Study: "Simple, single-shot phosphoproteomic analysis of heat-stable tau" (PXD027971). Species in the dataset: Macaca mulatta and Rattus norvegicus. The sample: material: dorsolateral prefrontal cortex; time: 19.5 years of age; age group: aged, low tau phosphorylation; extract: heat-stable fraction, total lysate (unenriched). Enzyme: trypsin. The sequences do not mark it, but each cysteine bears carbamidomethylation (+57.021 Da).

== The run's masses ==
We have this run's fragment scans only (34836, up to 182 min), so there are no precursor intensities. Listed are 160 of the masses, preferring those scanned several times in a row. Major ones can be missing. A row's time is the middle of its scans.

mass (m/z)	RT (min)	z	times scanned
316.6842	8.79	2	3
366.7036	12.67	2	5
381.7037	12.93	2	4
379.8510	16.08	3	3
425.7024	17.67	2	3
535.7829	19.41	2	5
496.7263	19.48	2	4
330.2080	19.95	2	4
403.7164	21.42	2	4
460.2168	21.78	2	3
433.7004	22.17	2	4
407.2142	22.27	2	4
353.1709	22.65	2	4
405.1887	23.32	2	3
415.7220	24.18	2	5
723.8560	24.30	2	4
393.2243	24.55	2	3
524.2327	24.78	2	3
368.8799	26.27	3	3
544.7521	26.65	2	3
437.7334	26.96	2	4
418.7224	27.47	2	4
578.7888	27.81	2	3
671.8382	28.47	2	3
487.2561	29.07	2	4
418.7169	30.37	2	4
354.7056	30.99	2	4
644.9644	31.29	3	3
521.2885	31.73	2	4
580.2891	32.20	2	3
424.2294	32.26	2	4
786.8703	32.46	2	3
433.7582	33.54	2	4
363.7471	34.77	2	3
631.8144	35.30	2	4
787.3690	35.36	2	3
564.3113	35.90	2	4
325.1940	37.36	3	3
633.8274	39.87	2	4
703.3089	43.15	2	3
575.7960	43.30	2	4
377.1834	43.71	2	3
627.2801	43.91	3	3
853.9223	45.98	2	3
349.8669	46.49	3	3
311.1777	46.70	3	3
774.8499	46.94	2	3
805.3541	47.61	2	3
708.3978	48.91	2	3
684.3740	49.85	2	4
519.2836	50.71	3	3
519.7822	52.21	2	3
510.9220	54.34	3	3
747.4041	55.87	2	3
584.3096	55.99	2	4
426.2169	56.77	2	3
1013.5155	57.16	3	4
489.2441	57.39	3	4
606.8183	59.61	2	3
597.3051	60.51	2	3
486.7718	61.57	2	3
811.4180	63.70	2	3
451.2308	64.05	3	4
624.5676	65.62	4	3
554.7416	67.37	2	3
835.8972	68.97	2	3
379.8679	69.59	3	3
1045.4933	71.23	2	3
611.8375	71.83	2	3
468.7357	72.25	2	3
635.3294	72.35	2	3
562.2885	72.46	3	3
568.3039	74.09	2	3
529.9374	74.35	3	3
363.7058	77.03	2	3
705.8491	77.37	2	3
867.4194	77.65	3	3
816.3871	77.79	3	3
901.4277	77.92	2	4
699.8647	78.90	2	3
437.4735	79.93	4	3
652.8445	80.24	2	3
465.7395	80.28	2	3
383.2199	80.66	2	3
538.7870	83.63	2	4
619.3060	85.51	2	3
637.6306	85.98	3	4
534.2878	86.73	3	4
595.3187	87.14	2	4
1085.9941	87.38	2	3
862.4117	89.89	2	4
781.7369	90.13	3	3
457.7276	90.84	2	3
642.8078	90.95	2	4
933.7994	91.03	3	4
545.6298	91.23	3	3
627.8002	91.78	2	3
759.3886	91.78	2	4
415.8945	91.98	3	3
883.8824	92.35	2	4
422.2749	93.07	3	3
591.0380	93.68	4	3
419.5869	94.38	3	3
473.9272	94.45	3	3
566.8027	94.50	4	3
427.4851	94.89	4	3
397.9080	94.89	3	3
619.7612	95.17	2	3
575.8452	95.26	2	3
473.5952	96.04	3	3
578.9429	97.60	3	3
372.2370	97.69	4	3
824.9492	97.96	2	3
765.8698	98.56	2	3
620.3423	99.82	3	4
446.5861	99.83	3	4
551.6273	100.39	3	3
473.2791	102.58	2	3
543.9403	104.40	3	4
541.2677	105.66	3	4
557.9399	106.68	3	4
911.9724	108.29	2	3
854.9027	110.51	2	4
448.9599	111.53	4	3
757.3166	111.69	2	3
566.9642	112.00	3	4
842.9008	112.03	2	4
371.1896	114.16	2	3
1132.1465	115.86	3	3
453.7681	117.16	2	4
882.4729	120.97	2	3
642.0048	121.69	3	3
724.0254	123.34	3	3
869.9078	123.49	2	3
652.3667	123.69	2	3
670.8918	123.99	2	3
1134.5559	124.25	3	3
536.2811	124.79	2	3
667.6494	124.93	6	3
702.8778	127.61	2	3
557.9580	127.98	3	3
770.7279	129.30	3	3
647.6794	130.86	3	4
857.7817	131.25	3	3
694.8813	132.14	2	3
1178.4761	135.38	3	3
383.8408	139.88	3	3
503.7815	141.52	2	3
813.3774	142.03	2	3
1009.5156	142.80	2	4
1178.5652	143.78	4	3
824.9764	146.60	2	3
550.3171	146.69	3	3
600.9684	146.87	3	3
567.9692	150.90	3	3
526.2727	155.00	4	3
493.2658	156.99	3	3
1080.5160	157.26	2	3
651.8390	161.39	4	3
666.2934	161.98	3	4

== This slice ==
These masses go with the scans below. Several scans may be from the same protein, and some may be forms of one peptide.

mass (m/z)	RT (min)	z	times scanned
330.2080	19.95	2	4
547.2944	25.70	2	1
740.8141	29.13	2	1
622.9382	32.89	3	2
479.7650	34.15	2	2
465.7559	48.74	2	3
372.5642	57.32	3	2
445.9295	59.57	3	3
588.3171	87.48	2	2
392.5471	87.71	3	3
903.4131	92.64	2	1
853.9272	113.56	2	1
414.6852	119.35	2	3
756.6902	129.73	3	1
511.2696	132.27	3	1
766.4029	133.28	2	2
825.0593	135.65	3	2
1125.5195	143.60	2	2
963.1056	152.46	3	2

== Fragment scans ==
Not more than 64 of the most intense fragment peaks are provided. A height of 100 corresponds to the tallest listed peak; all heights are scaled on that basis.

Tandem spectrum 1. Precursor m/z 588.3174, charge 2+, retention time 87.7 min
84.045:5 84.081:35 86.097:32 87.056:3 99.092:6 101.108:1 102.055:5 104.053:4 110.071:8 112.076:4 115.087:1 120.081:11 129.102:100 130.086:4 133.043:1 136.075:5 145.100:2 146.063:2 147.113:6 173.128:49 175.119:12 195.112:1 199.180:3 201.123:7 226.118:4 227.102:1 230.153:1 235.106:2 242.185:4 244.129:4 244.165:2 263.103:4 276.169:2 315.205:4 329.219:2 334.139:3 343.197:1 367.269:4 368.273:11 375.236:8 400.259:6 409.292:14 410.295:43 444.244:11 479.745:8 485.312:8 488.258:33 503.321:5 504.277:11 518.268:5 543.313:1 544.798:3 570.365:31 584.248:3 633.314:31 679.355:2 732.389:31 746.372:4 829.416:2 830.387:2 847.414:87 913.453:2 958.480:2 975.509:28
Labelled peaks:
84.05  immonium E-H2O
84.08  immonium K-NH3
86.10  immonium L/I
101.11  immonium K
102.06  immonium E
173.13  a2
175.12  y1
201.12  b2
242.19  int LK
244.13  int KD
329.22  b3
343.20  int KDV
375.24  y3
444.24  b4
479.75  y8-NH3²⁺
488.26  y8²⁺
504.28  y4
543.31  b5
544.80  y9²⁺
633.31  y5
732.39  y6
830.39  y7-NH3
847.41  y7
958.48  y8-NH3
975.51  y8
Likeliest peptide: SLKDVEESIR
Match probability: 99%
Protein: Glucosidase 2 subunit beta (PRKCSH, F7C6C6)

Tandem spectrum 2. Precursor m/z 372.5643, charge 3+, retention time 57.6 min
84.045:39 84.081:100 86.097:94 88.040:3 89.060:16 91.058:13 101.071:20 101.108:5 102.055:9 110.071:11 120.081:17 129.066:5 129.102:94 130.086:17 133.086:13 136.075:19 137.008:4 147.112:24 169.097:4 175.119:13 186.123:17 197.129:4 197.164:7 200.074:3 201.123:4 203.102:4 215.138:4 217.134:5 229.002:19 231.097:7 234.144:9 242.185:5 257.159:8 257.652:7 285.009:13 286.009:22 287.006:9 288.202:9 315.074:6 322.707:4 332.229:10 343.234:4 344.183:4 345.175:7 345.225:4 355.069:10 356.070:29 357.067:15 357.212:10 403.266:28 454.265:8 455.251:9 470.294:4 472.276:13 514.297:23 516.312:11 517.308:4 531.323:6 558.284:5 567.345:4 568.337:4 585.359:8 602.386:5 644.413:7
Labelled peaks:
84.05  immonium E-H2O
84.08  immonium K-NH3
86.10  immonium L/I
101.07  immonium Q
101.11  a1
102.06  immonium E
129.10  y1-H2O
130.09  y1-NH3
147.11  y1
242.19  b2
257.16  int AGK
257.65  y5-NH3²⁺
322.71  y6²⁺
332.23  y3
343.23  b3
344.18  int LTE
357.21  b6²⁺
403.27  y4
454.27  b4-H2O
455.25  b4-NH3
472.28  b4
514.30  y5-NH3
531.32  y5
567.35  b5-H2O
568.34  b5-NH3
585.36  b5
644.41  y6
Likeliest peptide: KLTELQAGKK
Match probability: 99%
Protein: Glucosidase 2 subunit beta (PRKCSH, F7C6C6)

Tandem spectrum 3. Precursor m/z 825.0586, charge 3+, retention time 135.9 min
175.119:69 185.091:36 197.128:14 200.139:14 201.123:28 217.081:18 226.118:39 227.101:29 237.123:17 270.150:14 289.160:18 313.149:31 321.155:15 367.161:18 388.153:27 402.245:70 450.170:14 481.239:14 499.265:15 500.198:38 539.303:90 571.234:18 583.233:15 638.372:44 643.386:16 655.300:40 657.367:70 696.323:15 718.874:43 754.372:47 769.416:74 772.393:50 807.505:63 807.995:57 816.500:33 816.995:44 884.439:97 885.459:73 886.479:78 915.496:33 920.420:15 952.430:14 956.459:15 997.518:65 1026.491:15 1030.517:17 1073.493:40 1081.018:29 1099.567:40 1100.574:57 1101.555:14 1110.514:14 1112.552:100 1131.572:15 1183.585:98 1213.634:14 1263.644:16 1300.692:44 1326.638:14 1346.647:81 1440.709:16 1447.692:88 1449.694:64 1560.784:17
Labelled peaks:
175.12  y1
185.09  b2
217.08  int SE
226.12  int PQ
289.16  y2
313.15  b3
402.25  y3
481.24  b5
499.27  y8²⁺
500.20  int PASED
539.30  y4
638.37  y5
769.42  y6
884.44  y7
997.52  y8
1081.02  y19²⁺
1112.55  y9
1183.59  y10
1346.65  y11
1447.69  y12
1560.78  y13
Likeliest peptide: SPQPASEDTLTYADLDMVHLNR
Match probability: 99%
Protein: Signal regulatory protein alpha (SIRPA, A0A5F7ZTA6)

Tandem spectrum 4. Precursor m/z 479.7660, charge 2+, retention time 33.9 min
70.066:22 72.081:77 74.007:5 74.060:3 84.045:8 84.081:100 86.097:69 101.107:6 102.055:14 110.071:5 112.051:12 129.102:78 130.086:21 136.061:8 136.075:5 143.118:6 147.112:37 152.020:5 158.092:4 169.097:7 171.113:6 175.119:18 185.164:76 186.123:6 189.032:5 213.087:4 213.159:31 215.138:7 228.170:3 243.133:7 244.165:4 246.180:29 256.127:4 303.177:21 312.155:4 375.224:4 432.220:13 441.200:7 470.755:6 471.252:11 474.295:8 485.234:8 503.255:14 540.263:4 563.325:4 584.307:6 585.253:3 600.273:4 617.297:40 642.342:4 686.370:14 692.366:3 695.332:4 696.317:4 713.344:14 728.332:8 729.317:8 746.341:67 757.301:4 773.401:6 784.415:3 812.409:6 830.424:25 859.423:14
Labelled peaks:
70.07  immonium P
72.08  immonium V
84.05  immonium E-H2O
84.08  immonium K-NH3
101.11  a1
102.06  immonium E
129.10  y1-H2O
130.09  y1-NH3
147.11  y1
169.10  b2-NH3
186.12  b2
228.17  y2-H2O
246.18  y2
256.13  b3-NH3
312.16  int PDV
375.22  y3
441.20  int PDVE
470.76  precursor-H2O²⁺
471.25  precursor-NH3²⁺
474.30  y4
485.23  b5
540.26  int PDVEV
584.31  b6
686.37  y6
695.33  b7-H2O
696.32  b7-NH3
713.34  b7
773.40  y7
784.42  a8
812.41  b8
830.42  y8
Likeliest peptide: KGSPDVEVK
Match probability: 99%
Protein: Signal regulatory protein alpha (SIRPA, A0A5F7ZTA6)
Likely interfering peptide: VLENAEGAR [z=2] - y1 175.12, b2 213.16, y3 303.18, y4 432.22, y5 503.26, y6 617.30, y7 746.34, y8 859.42

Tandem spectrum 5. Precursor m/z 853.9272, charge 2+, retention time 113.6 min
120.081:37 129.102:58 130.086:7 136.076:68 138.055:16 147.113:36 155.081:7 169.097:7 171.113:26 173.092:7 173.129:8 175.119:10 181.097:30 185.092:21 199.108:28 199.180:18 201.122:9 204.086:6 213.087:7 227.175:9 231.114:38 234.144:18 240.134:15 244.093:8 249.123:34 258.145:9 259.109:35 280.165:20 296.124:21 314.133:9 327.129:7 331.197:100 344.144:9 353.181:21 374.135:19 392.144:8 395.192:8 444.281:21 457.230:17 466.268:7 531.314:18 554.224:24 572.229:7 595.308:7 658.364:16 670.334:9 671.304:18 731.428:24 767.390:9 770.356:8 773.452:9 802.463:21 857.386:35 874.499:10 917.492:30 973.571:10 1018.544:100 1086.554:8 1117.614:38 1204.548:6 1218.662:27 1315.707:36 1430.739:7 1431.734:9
Labelled peaks:
120.08  immonium F
129.10  y1-H2O
130.09  y1-NH3
147.11  y1
171.11  int PT-CO
173.13  int TV-CO
181.10  int PT-H2O
185.09  int PS
199.11  int PT
201.12  int TV
213.09  int DP
234.14  y2
249.12  a2
259.11  b2-H2O
296.12  int DPT-H2O
314.13  int DPT
331.20  y3
374.14  b3-H2O
392.14  b3
444.28  y4
531.31  y5
572.23  b5-H2O
658.36  y13²⁺
671.30  b6-H2O
731.43  y7
802.46  y8
917.49  y9
1018.54  y10
1117.61  y11
1218.66  y12
1315.71  y13
1430.74  y14
1431.73  y14 isotope
Likeliest peptide: EFDPTVTDASLSLPSK
Match probability: 99%
Protein: Caldesmon 1 (CALD1, F7H4L5)

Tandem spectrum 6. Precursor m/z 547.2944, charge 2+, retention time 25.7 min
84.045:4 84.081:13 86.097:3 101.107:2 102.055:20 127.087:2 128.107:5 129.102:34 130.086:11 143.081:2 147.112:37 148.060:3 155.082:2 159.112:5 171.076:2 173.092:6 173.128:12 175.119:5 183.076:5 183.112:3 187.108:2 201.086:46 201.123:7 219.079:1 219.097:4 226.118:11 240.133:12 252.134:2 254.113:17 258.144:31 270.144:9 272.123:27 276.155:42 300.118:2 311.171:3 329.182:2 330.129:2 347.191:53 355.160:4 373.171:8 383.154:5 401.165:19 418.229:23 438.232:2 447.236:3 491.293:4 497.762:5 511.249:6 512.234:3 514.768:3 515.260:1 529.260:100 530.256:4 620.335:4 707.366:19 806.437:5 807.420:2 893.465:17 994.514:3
Labelled peaks:
84.05  immonium E-H2O
84.08  immonium K-NH3
101.11  immonium K
102.06  immonium E
173.13  a2
175.12  y1
183.11  b2-H2O
201.12  b2
270.14  b3-H2O
438.23  y8-H2O²⁺
447.24  y8²⁺
491.29  y4
497.76  y9²⁺
620.34  y5
707.37  y6
806.44  y7
893.47  y8
994.51  y9
Likeliest peptide: VTSVSESTKR
Match probability: 90%
Protein: Signal regulatory protein alpha (SIRPA, A0A5F7ZTA6)

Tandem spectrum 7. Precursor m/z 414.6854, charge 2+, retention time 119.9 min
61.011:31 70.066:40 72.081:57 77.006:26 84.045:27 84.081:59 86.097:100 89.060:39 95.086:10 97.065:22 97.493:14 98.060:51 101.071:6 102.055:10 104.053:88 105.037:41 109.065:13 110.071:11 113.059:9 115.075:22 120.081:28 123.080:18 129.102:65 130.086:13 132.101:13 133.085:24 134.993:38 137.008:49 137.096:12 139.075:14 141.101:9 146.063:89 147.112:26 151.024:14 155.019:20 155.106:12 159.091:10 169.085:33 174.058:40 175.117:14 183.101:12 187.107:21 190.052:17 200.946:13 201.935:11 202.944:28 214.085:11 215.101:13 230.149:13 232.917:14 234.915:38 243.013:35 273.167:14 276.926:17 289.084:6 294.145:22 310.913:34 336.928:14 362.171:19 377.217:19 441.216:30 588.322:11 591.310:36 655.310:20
Labelled peaks: no assignments
Likeliest peptide: not identified

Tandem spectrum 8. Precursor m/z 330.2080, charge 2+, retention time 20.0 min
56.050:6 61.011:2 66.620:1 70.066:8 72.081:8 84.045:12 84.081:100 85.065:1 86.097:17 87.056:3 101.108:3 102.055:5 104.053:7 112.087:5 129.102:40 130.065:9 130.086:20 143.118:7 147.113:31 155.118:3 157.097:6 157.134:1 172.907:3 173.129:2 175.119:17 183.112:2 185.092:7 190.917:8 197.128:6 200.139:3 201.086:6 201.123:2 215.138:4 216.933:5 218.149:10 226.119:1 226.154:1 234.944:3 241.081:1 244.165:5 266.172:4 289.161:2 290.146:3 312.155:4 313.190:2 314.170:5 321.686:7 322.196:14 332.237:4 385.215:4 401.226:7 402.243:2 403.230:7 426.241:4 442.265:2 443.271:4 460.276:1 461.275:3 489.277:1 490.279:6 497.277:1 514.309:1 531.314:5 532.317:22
Labelled peaks: no assignments
Likeliest peptide: no reliable match

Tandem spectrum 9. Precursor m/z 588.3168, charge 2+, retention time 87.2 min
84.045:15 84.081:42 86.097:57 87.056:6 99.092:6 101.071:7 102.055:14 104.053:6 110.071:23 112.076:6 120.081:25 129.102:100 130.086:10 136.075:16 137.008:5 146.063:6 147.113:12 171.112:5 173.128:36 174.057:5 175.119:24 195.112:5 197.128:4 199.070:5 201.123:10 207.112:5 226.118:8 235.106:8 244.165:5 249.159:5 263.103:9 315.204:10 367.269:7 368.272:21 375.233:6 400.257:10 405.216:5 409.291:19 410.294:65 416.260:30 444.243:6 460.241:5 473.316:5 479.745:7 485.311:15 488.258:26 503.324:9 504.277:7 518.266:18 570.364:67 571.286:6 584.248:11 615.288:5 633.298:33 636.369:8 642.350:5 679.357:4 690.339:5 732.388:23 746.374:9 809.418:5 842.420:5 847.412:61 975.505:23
Same precursor as scan 1. The peaks in common include scan 1's b4, y1, y3, y4, y6, y7, y8 and y8²⁺.
Labelled peaks:
84.05  immonium E-H2O
84.08  immonium K-NH3
86.10  immonium L/I
102.06  immonium E
173.13  a2
175.12  y1
201.12  b2
375.23  y3
444.24  b4
479.75  y8-NH3²⁺
488.26  y8²⁺
504.28  y4
732.39  y6
847.41  y7
975.51  y8
Likeliest peptide: SLKDVEESIR
Match probability: 99%
Protein: Glucosidase 2 subunit beta (PRKCSH, F7C6C6)

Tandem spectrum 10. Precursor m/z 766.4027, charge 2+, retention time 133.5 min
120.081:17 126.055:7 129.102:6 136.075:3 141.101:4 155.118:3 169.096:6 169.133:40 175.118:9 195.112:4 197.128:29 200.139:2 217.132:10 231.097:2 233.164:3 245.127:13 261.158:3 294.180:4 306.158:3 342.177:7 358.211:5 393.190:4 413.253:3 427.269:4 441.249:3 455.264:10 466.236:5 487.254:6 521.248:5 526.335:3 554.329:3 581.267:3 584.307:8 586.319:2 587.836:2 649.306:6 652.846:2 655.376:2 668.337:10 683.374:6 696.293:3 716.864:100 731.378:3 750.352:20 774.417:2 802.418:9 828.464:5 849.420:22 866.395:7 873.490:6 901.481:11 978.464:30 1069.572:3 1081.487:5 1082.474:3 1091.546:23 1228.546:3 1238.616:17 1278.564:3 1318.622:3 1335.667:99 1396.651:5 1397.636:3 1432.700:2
Labelled peaks:
120.08  immonium F
169.13  a2
175.12  y1
195.11  int PP
197.13  b2
217.13  int PF-CO
233.16  int FL-CO
245.13  int PF
261.16  int FL
294.18  b3
306.16  y2
358.21  int PFL
393.19  y3
413.25  a4
441.25  b4
455.26  int PPFL
487.25  int PFLE
521.25  y4
526.34  a5
554.33  b5
584.31  int PPFLE
586.32  int PFLEV
649.31  y5
655.38  a6
668.34  y11²⁺
683.37  b6
716.86  y12²⁺
750.35  y6
849.42  y7
978.46  y8
1091.55  y9
1238.62  y10
1335.67  y11
Likeliest peptide: VPPFLEVTQQSMR
Match probability: 99%
Protein: Signal regulatory protein alpha (SIRPA, A0A5F7ZTA6)

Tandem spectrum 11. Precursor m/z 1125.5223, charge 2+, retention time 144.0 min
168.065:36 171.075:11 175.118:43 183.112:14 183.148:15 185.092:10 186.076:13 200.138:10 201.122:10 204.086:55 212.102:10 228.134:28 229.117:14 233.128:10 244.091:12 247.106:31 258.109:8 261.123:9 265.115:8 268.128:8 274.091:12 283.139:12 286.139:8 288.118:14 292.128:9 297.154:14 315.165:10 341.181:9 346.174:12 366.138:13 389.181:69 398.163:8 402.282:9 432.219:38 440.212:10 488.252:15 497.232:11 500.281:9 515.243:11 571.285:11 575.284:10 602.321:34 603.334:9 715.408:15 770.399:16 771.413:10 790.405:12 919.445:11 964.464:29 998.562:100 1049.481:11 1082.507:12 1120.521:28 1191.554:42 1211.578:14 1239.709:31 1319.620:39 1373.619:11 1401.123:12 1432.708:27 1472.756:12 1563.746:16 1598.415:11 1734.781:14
Labelled peaks:
175.12  y1
200.14  a2
228.13  b2
258.11  int AAD
297.15  b3-H2O
315.17  b3
389.18  int EMK
1049.48  y8
1120.52  y9
1191.55  y10
1319.62  y11
1432.71  y12
1563.75  y13
Likeliest peptide: NLSNEEMIQAADELEEMKR
Match probability: 99%
Protein: Transcription elongation factor A protein-like 1 (TCEAL1, A2D671)

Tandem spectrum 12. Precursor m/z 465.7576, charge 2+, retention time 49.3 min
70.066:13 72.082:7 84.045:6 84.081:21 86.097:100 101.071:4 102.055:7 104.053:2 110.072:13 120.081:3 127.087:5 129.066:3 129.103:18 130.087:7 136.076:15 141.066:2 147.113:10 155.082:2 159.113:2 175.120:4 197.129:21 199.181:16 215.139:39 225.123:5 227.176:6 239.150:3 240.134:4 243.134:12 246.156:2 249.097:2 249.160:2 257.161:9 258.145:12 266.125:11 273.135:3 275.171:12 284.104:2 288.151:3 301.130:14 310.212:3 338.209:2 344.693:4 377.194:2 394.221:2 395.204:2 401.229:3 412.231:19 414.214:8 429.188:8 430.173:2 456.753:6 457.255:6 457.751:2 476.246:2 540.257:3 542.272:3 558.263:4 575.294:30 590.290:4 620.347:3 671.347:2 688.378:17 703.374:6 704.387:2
Labelled peaks:
84.05  immonium E-H2O
84.08  immonium K-NH3
86.10  immonium L/I
101.07  immonium Q
102.06  a1
110.07  immonium H
129.10  y1-H2O
130.09  y1-NH3
136.08  immonium Y
147.11  y1
199.18  int LI-CO
215.14  a2
225.12  b2-H2O
227.18  int LI
243.13  b2
257.16  y2-H2O
258.15  y2-NH3
266.13  int HQ
273.14  int YH-CO
275.17  y2
288.15  y4²⁺
301.13  int YH
338.21  b3-H2O
344.69  y5²⁺
394.22  y3-H2O
395.20  y3-NH3
412.23  y3
414.21  int IYH
429.19  int YHQ
456.75  precursor-H2O²⁺
457.26  precursor-H2O²⁺ isotope
542.27  int IYHQ
558.26  y4-NH3
575.29  y4
671.35  y5-NH3
688.38  y5
Likeliest peptide: ELIYHQK
Match probability: 99%
Protein: Signal regulatory protein alpha (SIRPA, A0A5F7ZTA6)

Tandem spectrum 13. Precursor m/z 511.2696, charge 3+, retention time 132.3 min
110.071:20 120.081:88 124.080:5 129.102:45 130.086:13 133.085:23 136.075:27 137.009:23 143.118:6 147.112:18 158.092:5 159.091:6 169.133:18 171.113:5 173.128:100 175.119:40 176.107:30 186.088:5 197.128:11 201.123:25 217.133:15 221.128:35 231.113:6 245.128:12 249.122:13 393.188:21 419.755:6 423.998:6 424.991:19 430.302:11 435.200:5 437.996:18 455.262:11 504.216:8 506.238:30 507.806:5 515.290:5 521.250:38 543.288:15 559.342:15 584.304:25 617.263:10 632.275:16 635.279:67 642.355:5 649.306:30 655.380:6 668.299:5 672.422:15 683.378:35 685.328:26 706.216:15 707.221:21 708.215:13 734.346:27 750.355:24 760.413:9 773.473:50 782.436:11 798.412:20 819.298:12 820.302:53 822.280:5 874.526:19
Same neutral mass as scan 10, in a different charge state. Shared peaks include scan 10's b2, b6, y1, y3, y4, y5 and y6.
Labelled peaks:
120.08  immonium F
158.09  y1-NH3
169.13  a2
175.12  y1
197.13  b2
393.19  y3
455.26  int PPFL
504.22  y4-NH3
521.25  y4
584.30  int PPFLE
632.28  y5-NH3
649.31  y5
655.38  a6
683.38  b6
750.36  y6
782.44  b7
Likeliest peptide: VPPFLEVTQQSMR
Match probability: 99%
Protein: Signal regulatory protein alpha (SIRPA, A0A5F7ZTA6)
Likely interfering peptide: FTTLEGLLK [z=2] - y1 147.11, b2 249.12, y4 430.30, y5 559.34, y6 672.42, y7 773.47, y8 874.53

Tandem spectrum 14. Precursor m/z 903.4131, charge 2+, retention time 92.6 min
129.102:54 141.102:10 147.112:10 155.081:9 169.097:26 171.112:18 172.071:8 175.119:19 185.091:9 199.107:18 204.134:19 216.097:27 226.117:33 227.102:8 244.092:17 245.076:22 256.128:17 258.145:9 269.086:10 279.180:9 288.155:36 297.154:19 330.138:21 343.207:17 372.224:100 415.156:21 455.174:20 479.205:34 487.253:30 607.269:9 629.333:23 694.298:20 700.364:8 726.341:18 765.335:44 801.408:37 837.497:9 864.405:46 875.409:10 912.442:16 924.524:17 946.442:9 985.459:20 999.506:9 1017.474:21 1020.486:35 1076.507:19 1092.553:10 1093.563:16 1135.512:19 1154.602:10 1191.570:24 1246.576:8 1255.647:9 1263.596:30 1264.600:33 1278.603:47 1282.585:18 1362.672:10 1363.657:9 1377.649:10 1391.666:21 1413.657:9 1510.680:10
Labelled peaks:
129.10  y1-H2O
147.11  y1
172.07  b2
204.13  y2
226.12  int PAG
258.15  y3-NH3
269.09  b3-NH3
372.22  y4
415.16  b4
487.25  y5
700.36  y7
801.41  y8
912.44  y9-NH3
1191.57  y11
1278.60  y12
1391.67  y13
Likeliest peptide: NGNELSDFQTNVDPAGK
Match probability: 90%
Protein: Signal regulatory protein alpha (SIRPA, A0A5F7ZTA6)

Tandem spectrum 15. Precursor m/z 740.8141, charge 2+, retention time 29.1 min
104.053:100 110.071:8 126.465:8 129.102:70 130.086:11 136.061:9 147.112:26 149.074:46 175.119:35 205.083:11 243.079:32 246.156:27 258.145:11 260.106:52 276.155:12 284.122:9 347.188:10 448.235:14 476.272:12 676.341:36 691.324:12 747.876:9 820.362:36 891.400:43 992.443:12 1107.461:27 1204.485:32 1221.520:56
Labelled peaks:
104.05  immonium M
129.10  y1-H2O
130.09  y1-NH3
147.11  y1
243.08  b2-NH3
258.15  y2-H2O
260.11  b2
276.16  y2
347.19  y3
448.24  y4
691.32  y6
820.36  y7
891.40  y8
992.44  y9
1107.46  y10
1204.49  y11-NH3
1221.52  y11
Likeliest peptide: MQNDTAENETAEK
Match probability: 99%
Protein: Caldesmon 1 (CALD1, F7H4L5)

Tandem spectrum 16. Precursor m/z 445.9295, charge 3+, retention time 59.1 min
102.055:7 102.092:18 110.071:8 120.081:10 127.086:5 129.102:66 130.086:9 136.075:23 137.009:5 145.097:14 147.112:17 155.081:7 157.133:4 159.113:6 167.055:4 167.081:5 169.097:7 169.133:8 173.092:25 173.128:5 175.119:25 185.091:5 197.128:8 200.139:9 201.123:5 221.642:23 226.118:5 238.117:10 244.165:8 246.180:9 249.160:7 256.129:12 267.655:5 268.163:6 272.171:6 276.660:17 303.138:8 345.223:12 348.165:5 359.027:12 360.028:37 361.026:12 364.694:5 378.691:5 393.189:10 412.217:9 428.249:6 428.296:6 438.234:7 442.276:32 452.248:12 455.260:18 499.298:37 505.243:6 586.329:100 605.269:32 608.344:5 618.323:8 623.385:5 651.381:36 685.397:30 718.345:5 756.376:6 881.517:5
Labelled peaks:
127.09  int GP-CO
155.08  int GP
167.08  int PS-H2O
169.10  int AP
169.13  int PV-CO
175.12  y1
185.09  int PS
197.13  int PV
200.14  b2
221.64  y4²⁺
226.12  int GPA
238.12  int PSA-H2O
256.13  int PSA
267.66  b6-H2O²⁺
268.16  int APV
276.66  b6²⁺
345.22  y3
438.23  b5-NH3
442.28  y4
452.25  int PSAPV
455.26  b5
499.30  y5
586.33  y6
623.39  a7
651.38  b7
685.40  y7
881.52  y9
Likeliest peptide: AKPSAPVVSGPAVR
Match probability: 99%
Protein: Signal regulatory protein alpha (SIRPA, A0A5F7ZTA6)

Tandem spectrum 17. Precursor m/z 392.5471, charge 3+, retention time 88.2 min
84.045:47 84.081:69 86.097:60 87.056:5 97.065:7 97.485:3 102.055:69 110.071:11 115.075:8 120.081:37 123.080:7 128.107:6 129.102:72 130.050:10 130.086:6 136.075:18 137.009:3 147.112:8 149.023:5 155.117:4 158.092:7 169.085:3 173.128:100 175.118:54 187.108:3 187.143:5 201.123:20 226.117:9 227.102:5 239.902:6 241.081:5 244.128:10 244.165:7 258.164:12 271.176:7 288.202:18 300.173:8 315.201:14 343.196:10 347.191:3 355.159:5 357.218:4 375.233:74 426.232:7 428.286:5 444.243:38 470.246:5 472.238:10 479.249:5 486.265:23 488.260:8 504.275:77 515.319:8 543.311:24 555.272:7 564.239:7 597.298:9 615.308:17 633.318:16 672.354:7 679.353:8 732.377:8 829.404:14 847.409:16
The same neutral mass as scan 9, at another charge. Shared peaks include that scan's b2, b4, y1, y3, y4, y7 and y8²⁺.
Labelled peaks:
84.05  immonium E-H2O
84.08  immonium K-NH3
86.10  immonium L/I
102.06  immonium E
158.09  y1-NH3
173.13  a2
175.12  y1
201.12  b2
244.13  y4-NH3²⁺
271.18  y2-NH3
288.20  y2
343.20  int KDV
375.23  y3
426.23  b4-H2O
444.24  b4
472.24  int KDVE
479.25  y8-H2O²⁺
486.27  y4-H2O
488.26  y8²⁺
504.28  y4
515.32  a5
543.31  b5
615.31  y5-H2O
633.32  y5
672.35  b6
829.40  y7-H2O
847.41  y7
Likeliest peptide: SLKDVEESIR
Match probability: 99%
Protein: Glucosidase 2 subunit beta (PRKCSH, F7C6C6)

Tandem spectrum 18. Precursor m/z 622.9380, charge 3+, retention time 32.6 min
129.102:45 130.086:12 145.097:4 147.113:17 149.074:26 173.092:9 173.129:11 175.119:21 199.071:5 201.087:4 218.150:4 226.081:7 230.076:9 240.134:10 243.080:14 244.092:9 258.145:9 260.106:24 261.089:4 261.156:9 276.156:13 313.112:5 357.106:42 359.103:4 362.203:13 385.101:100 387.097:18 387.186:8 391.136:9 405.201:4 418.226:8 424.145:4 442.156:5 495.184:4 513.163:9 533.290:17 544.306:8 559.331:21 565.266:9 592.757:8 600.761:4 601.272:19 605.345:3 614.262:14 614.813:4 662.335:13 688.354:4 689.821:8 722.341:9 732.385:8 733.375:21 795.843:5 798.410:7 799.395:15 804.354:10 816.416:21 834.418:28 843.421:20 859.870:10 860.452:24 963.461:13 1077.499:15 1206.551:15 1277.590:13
Against scan 15, the neutral mass is about 386.18 Da heavier. Recurring here: that scan's b2, y1 and y2. Moved by the same mass: scan 15's y3 to 733.38 (y6 here), y4 to 834.42 (y7 here), y6 to 1077.50 (y9 here), y7 to 1206.55 (y10 here), y8 to 1277.59 (y11 here).
Labelled peaks:
129.10  y1-H2O
130.09  y1-NH3
147.11  y1
243.08  b2-NH3
258.15  y2-H2O
260.11  b2
276.16  y2
387.19  y3-H2O
405.20  y3
533.29  y4
662.34  y5
689.82  y12²⁺
733.38  y6
795.84  y14-NH3²⁺
804.35  y14²⁺
816.42  y7-H2O
834.42  y7
859.87  y15-NH3²⁺
963.46  y8
1077.50  y9
1206.55  y10
1277.59  y11
Likeliest peptide: MQNDTAENETAEKEEK
Match probability: 99%
Protein: Caldesmon 1 (CALD1, F7H4L5)

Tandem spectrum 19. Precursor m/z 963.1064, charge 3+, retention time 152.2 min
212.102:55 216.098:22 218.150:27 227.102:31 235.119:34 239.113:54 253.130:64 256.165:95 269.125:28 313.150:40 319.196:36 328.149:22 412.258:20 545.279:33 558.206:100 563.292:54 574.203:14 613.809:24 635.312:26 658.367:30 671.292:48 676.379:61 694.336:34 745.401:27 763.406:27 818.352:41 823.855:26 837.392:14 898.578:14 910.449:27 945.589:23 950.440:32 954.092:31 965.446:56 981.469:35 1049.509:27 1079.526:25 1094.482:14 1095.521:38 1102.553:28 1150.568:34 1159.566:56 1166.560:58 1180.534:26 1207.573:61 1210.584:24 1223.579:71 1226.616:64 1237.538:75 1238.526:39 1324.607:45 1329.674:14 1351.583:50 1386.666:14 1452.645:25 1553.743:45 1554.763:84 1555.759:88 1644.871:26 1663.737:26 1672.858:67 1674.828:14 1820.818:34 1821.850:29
Labelled peaks: no assignments
Likeliest peptide: unidentified

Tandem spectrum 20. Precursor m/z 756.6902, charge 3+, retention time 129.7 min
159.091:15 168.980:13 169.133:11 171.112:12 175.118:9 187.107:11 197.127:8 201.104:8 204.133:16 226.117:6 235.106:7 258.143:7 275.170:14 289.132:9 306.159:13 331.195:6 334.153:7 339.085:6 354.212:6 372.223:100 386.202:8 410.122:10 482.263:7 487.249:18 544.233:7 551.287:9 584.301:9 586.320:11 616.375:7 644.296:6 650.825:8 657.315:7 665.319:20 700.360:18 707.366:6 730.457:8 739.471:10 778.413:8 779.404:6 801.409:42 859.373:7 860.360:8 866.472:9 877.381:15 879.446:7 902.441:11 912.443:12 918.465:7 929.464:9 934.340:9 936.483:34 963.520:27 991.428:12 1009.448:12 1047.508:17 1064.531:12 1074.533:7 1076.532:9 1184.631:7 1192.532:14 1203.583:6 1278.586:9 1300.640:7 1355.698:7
Compared with scan 14, this peptide measures about 462.24 Da heavier. The peaks in common include that scan's y2, y4, y5, y7, y8 and y12. Moved by the same mass: scan 14's b4 to 877.38 (b7 here).
Labelled peaks:
159.09  immonium W
187.11  y2-NH3
204.13  y2
226.12  int PAG
258.14  y3-NH3
275.17  y3
306.16  a2
334.15  b2
354.21  y4-H2O
372.22  y4
487.25  y5
586.32  y6
700.36  y7
801.41  y8
859.37  b7-H2O
860.36  b7-NH3
877.38  b7
912.44  y9-NH3
929.46  y9
1076.53  y10
1192.53  b10
1278.59  y12
Likeliest peptide: WFKN(+0.98)GNELSDFQTNVDPAGK
Match probability: 80%
Lower-ranked matches: WFKNGN(+0.98)ELSDFQTNVDPAGK (confidence 15%)
Protein: Signal regulatory protein alpha (SIRPA, A0A5F7ZTA6)

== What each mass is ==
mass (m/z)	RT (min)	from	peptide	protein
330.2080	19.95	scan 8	unlabelled	-
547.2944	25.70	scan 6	VTSVSESTKR	SIRPA
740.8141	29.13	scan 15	MQNDTAENETAEK	CALD1
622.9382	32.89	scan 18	MQNDTAENETAEKEEK	CALD1
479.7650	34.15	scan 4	KGSPDVEVK	SIRPA
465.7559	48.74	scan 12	ELIYHQK	SIRPA
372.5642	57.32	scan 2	KLTELQAGKK	PRKCSH
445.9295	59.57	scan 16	AKPSAPVVSGPAVR	SIRPA
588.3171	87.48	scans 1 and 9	SLKDVEESIR	PRKCSH
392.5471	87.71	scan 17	SLKDVEESIR	PRKCSH
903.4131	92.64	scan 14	NGNELSDFQTNVDPAGK	SIRPA
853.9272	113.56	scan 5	EFDPTVTDASLSLPSK	CALD1
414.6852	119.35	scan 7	unlabelled	-
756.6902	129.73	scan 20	WFKN(+0.98)GNELSDFQTNVDPAGK (site uncertain)	SIRPA
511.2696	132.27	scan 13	VPPFLEVTQQSMR	SIRPA
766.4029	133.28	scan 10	VPPFLEVTQQSMR	SIRPA
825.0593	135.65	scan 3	SPQPASEDTLTYADLDMVHLNR	SIRPA
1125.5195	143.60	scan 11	NLSNEEMIQAADELEEMKR	TCEAL1
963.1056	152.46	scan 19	unlabelled	-

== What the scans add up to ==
- Scans 1, 2, 9 and 17: 2 peptides of Glucosidase 2 subunit beta (PRKCSH, F7C6C6). These scans cover residues 158-167 and 389-398 of its 534 residues.
- Scans 3, 4, 6, 10, 12, 13, 14, 16 and 20: 8 peptides of Signal regulatory protein alpha (SIRPA, A0A5F7ZTA6). These scans cover residues 77-83, 90-99, 126-134, 145-158, 183-202, 251-263 and 475-496 of its 520 residues.
- Scans 5, 15 and 18: 3 peptides of Caldesmon 1 (CALD1, F7H4L5). These scans cover residues 120-135 and 137-152 of its 807 residues.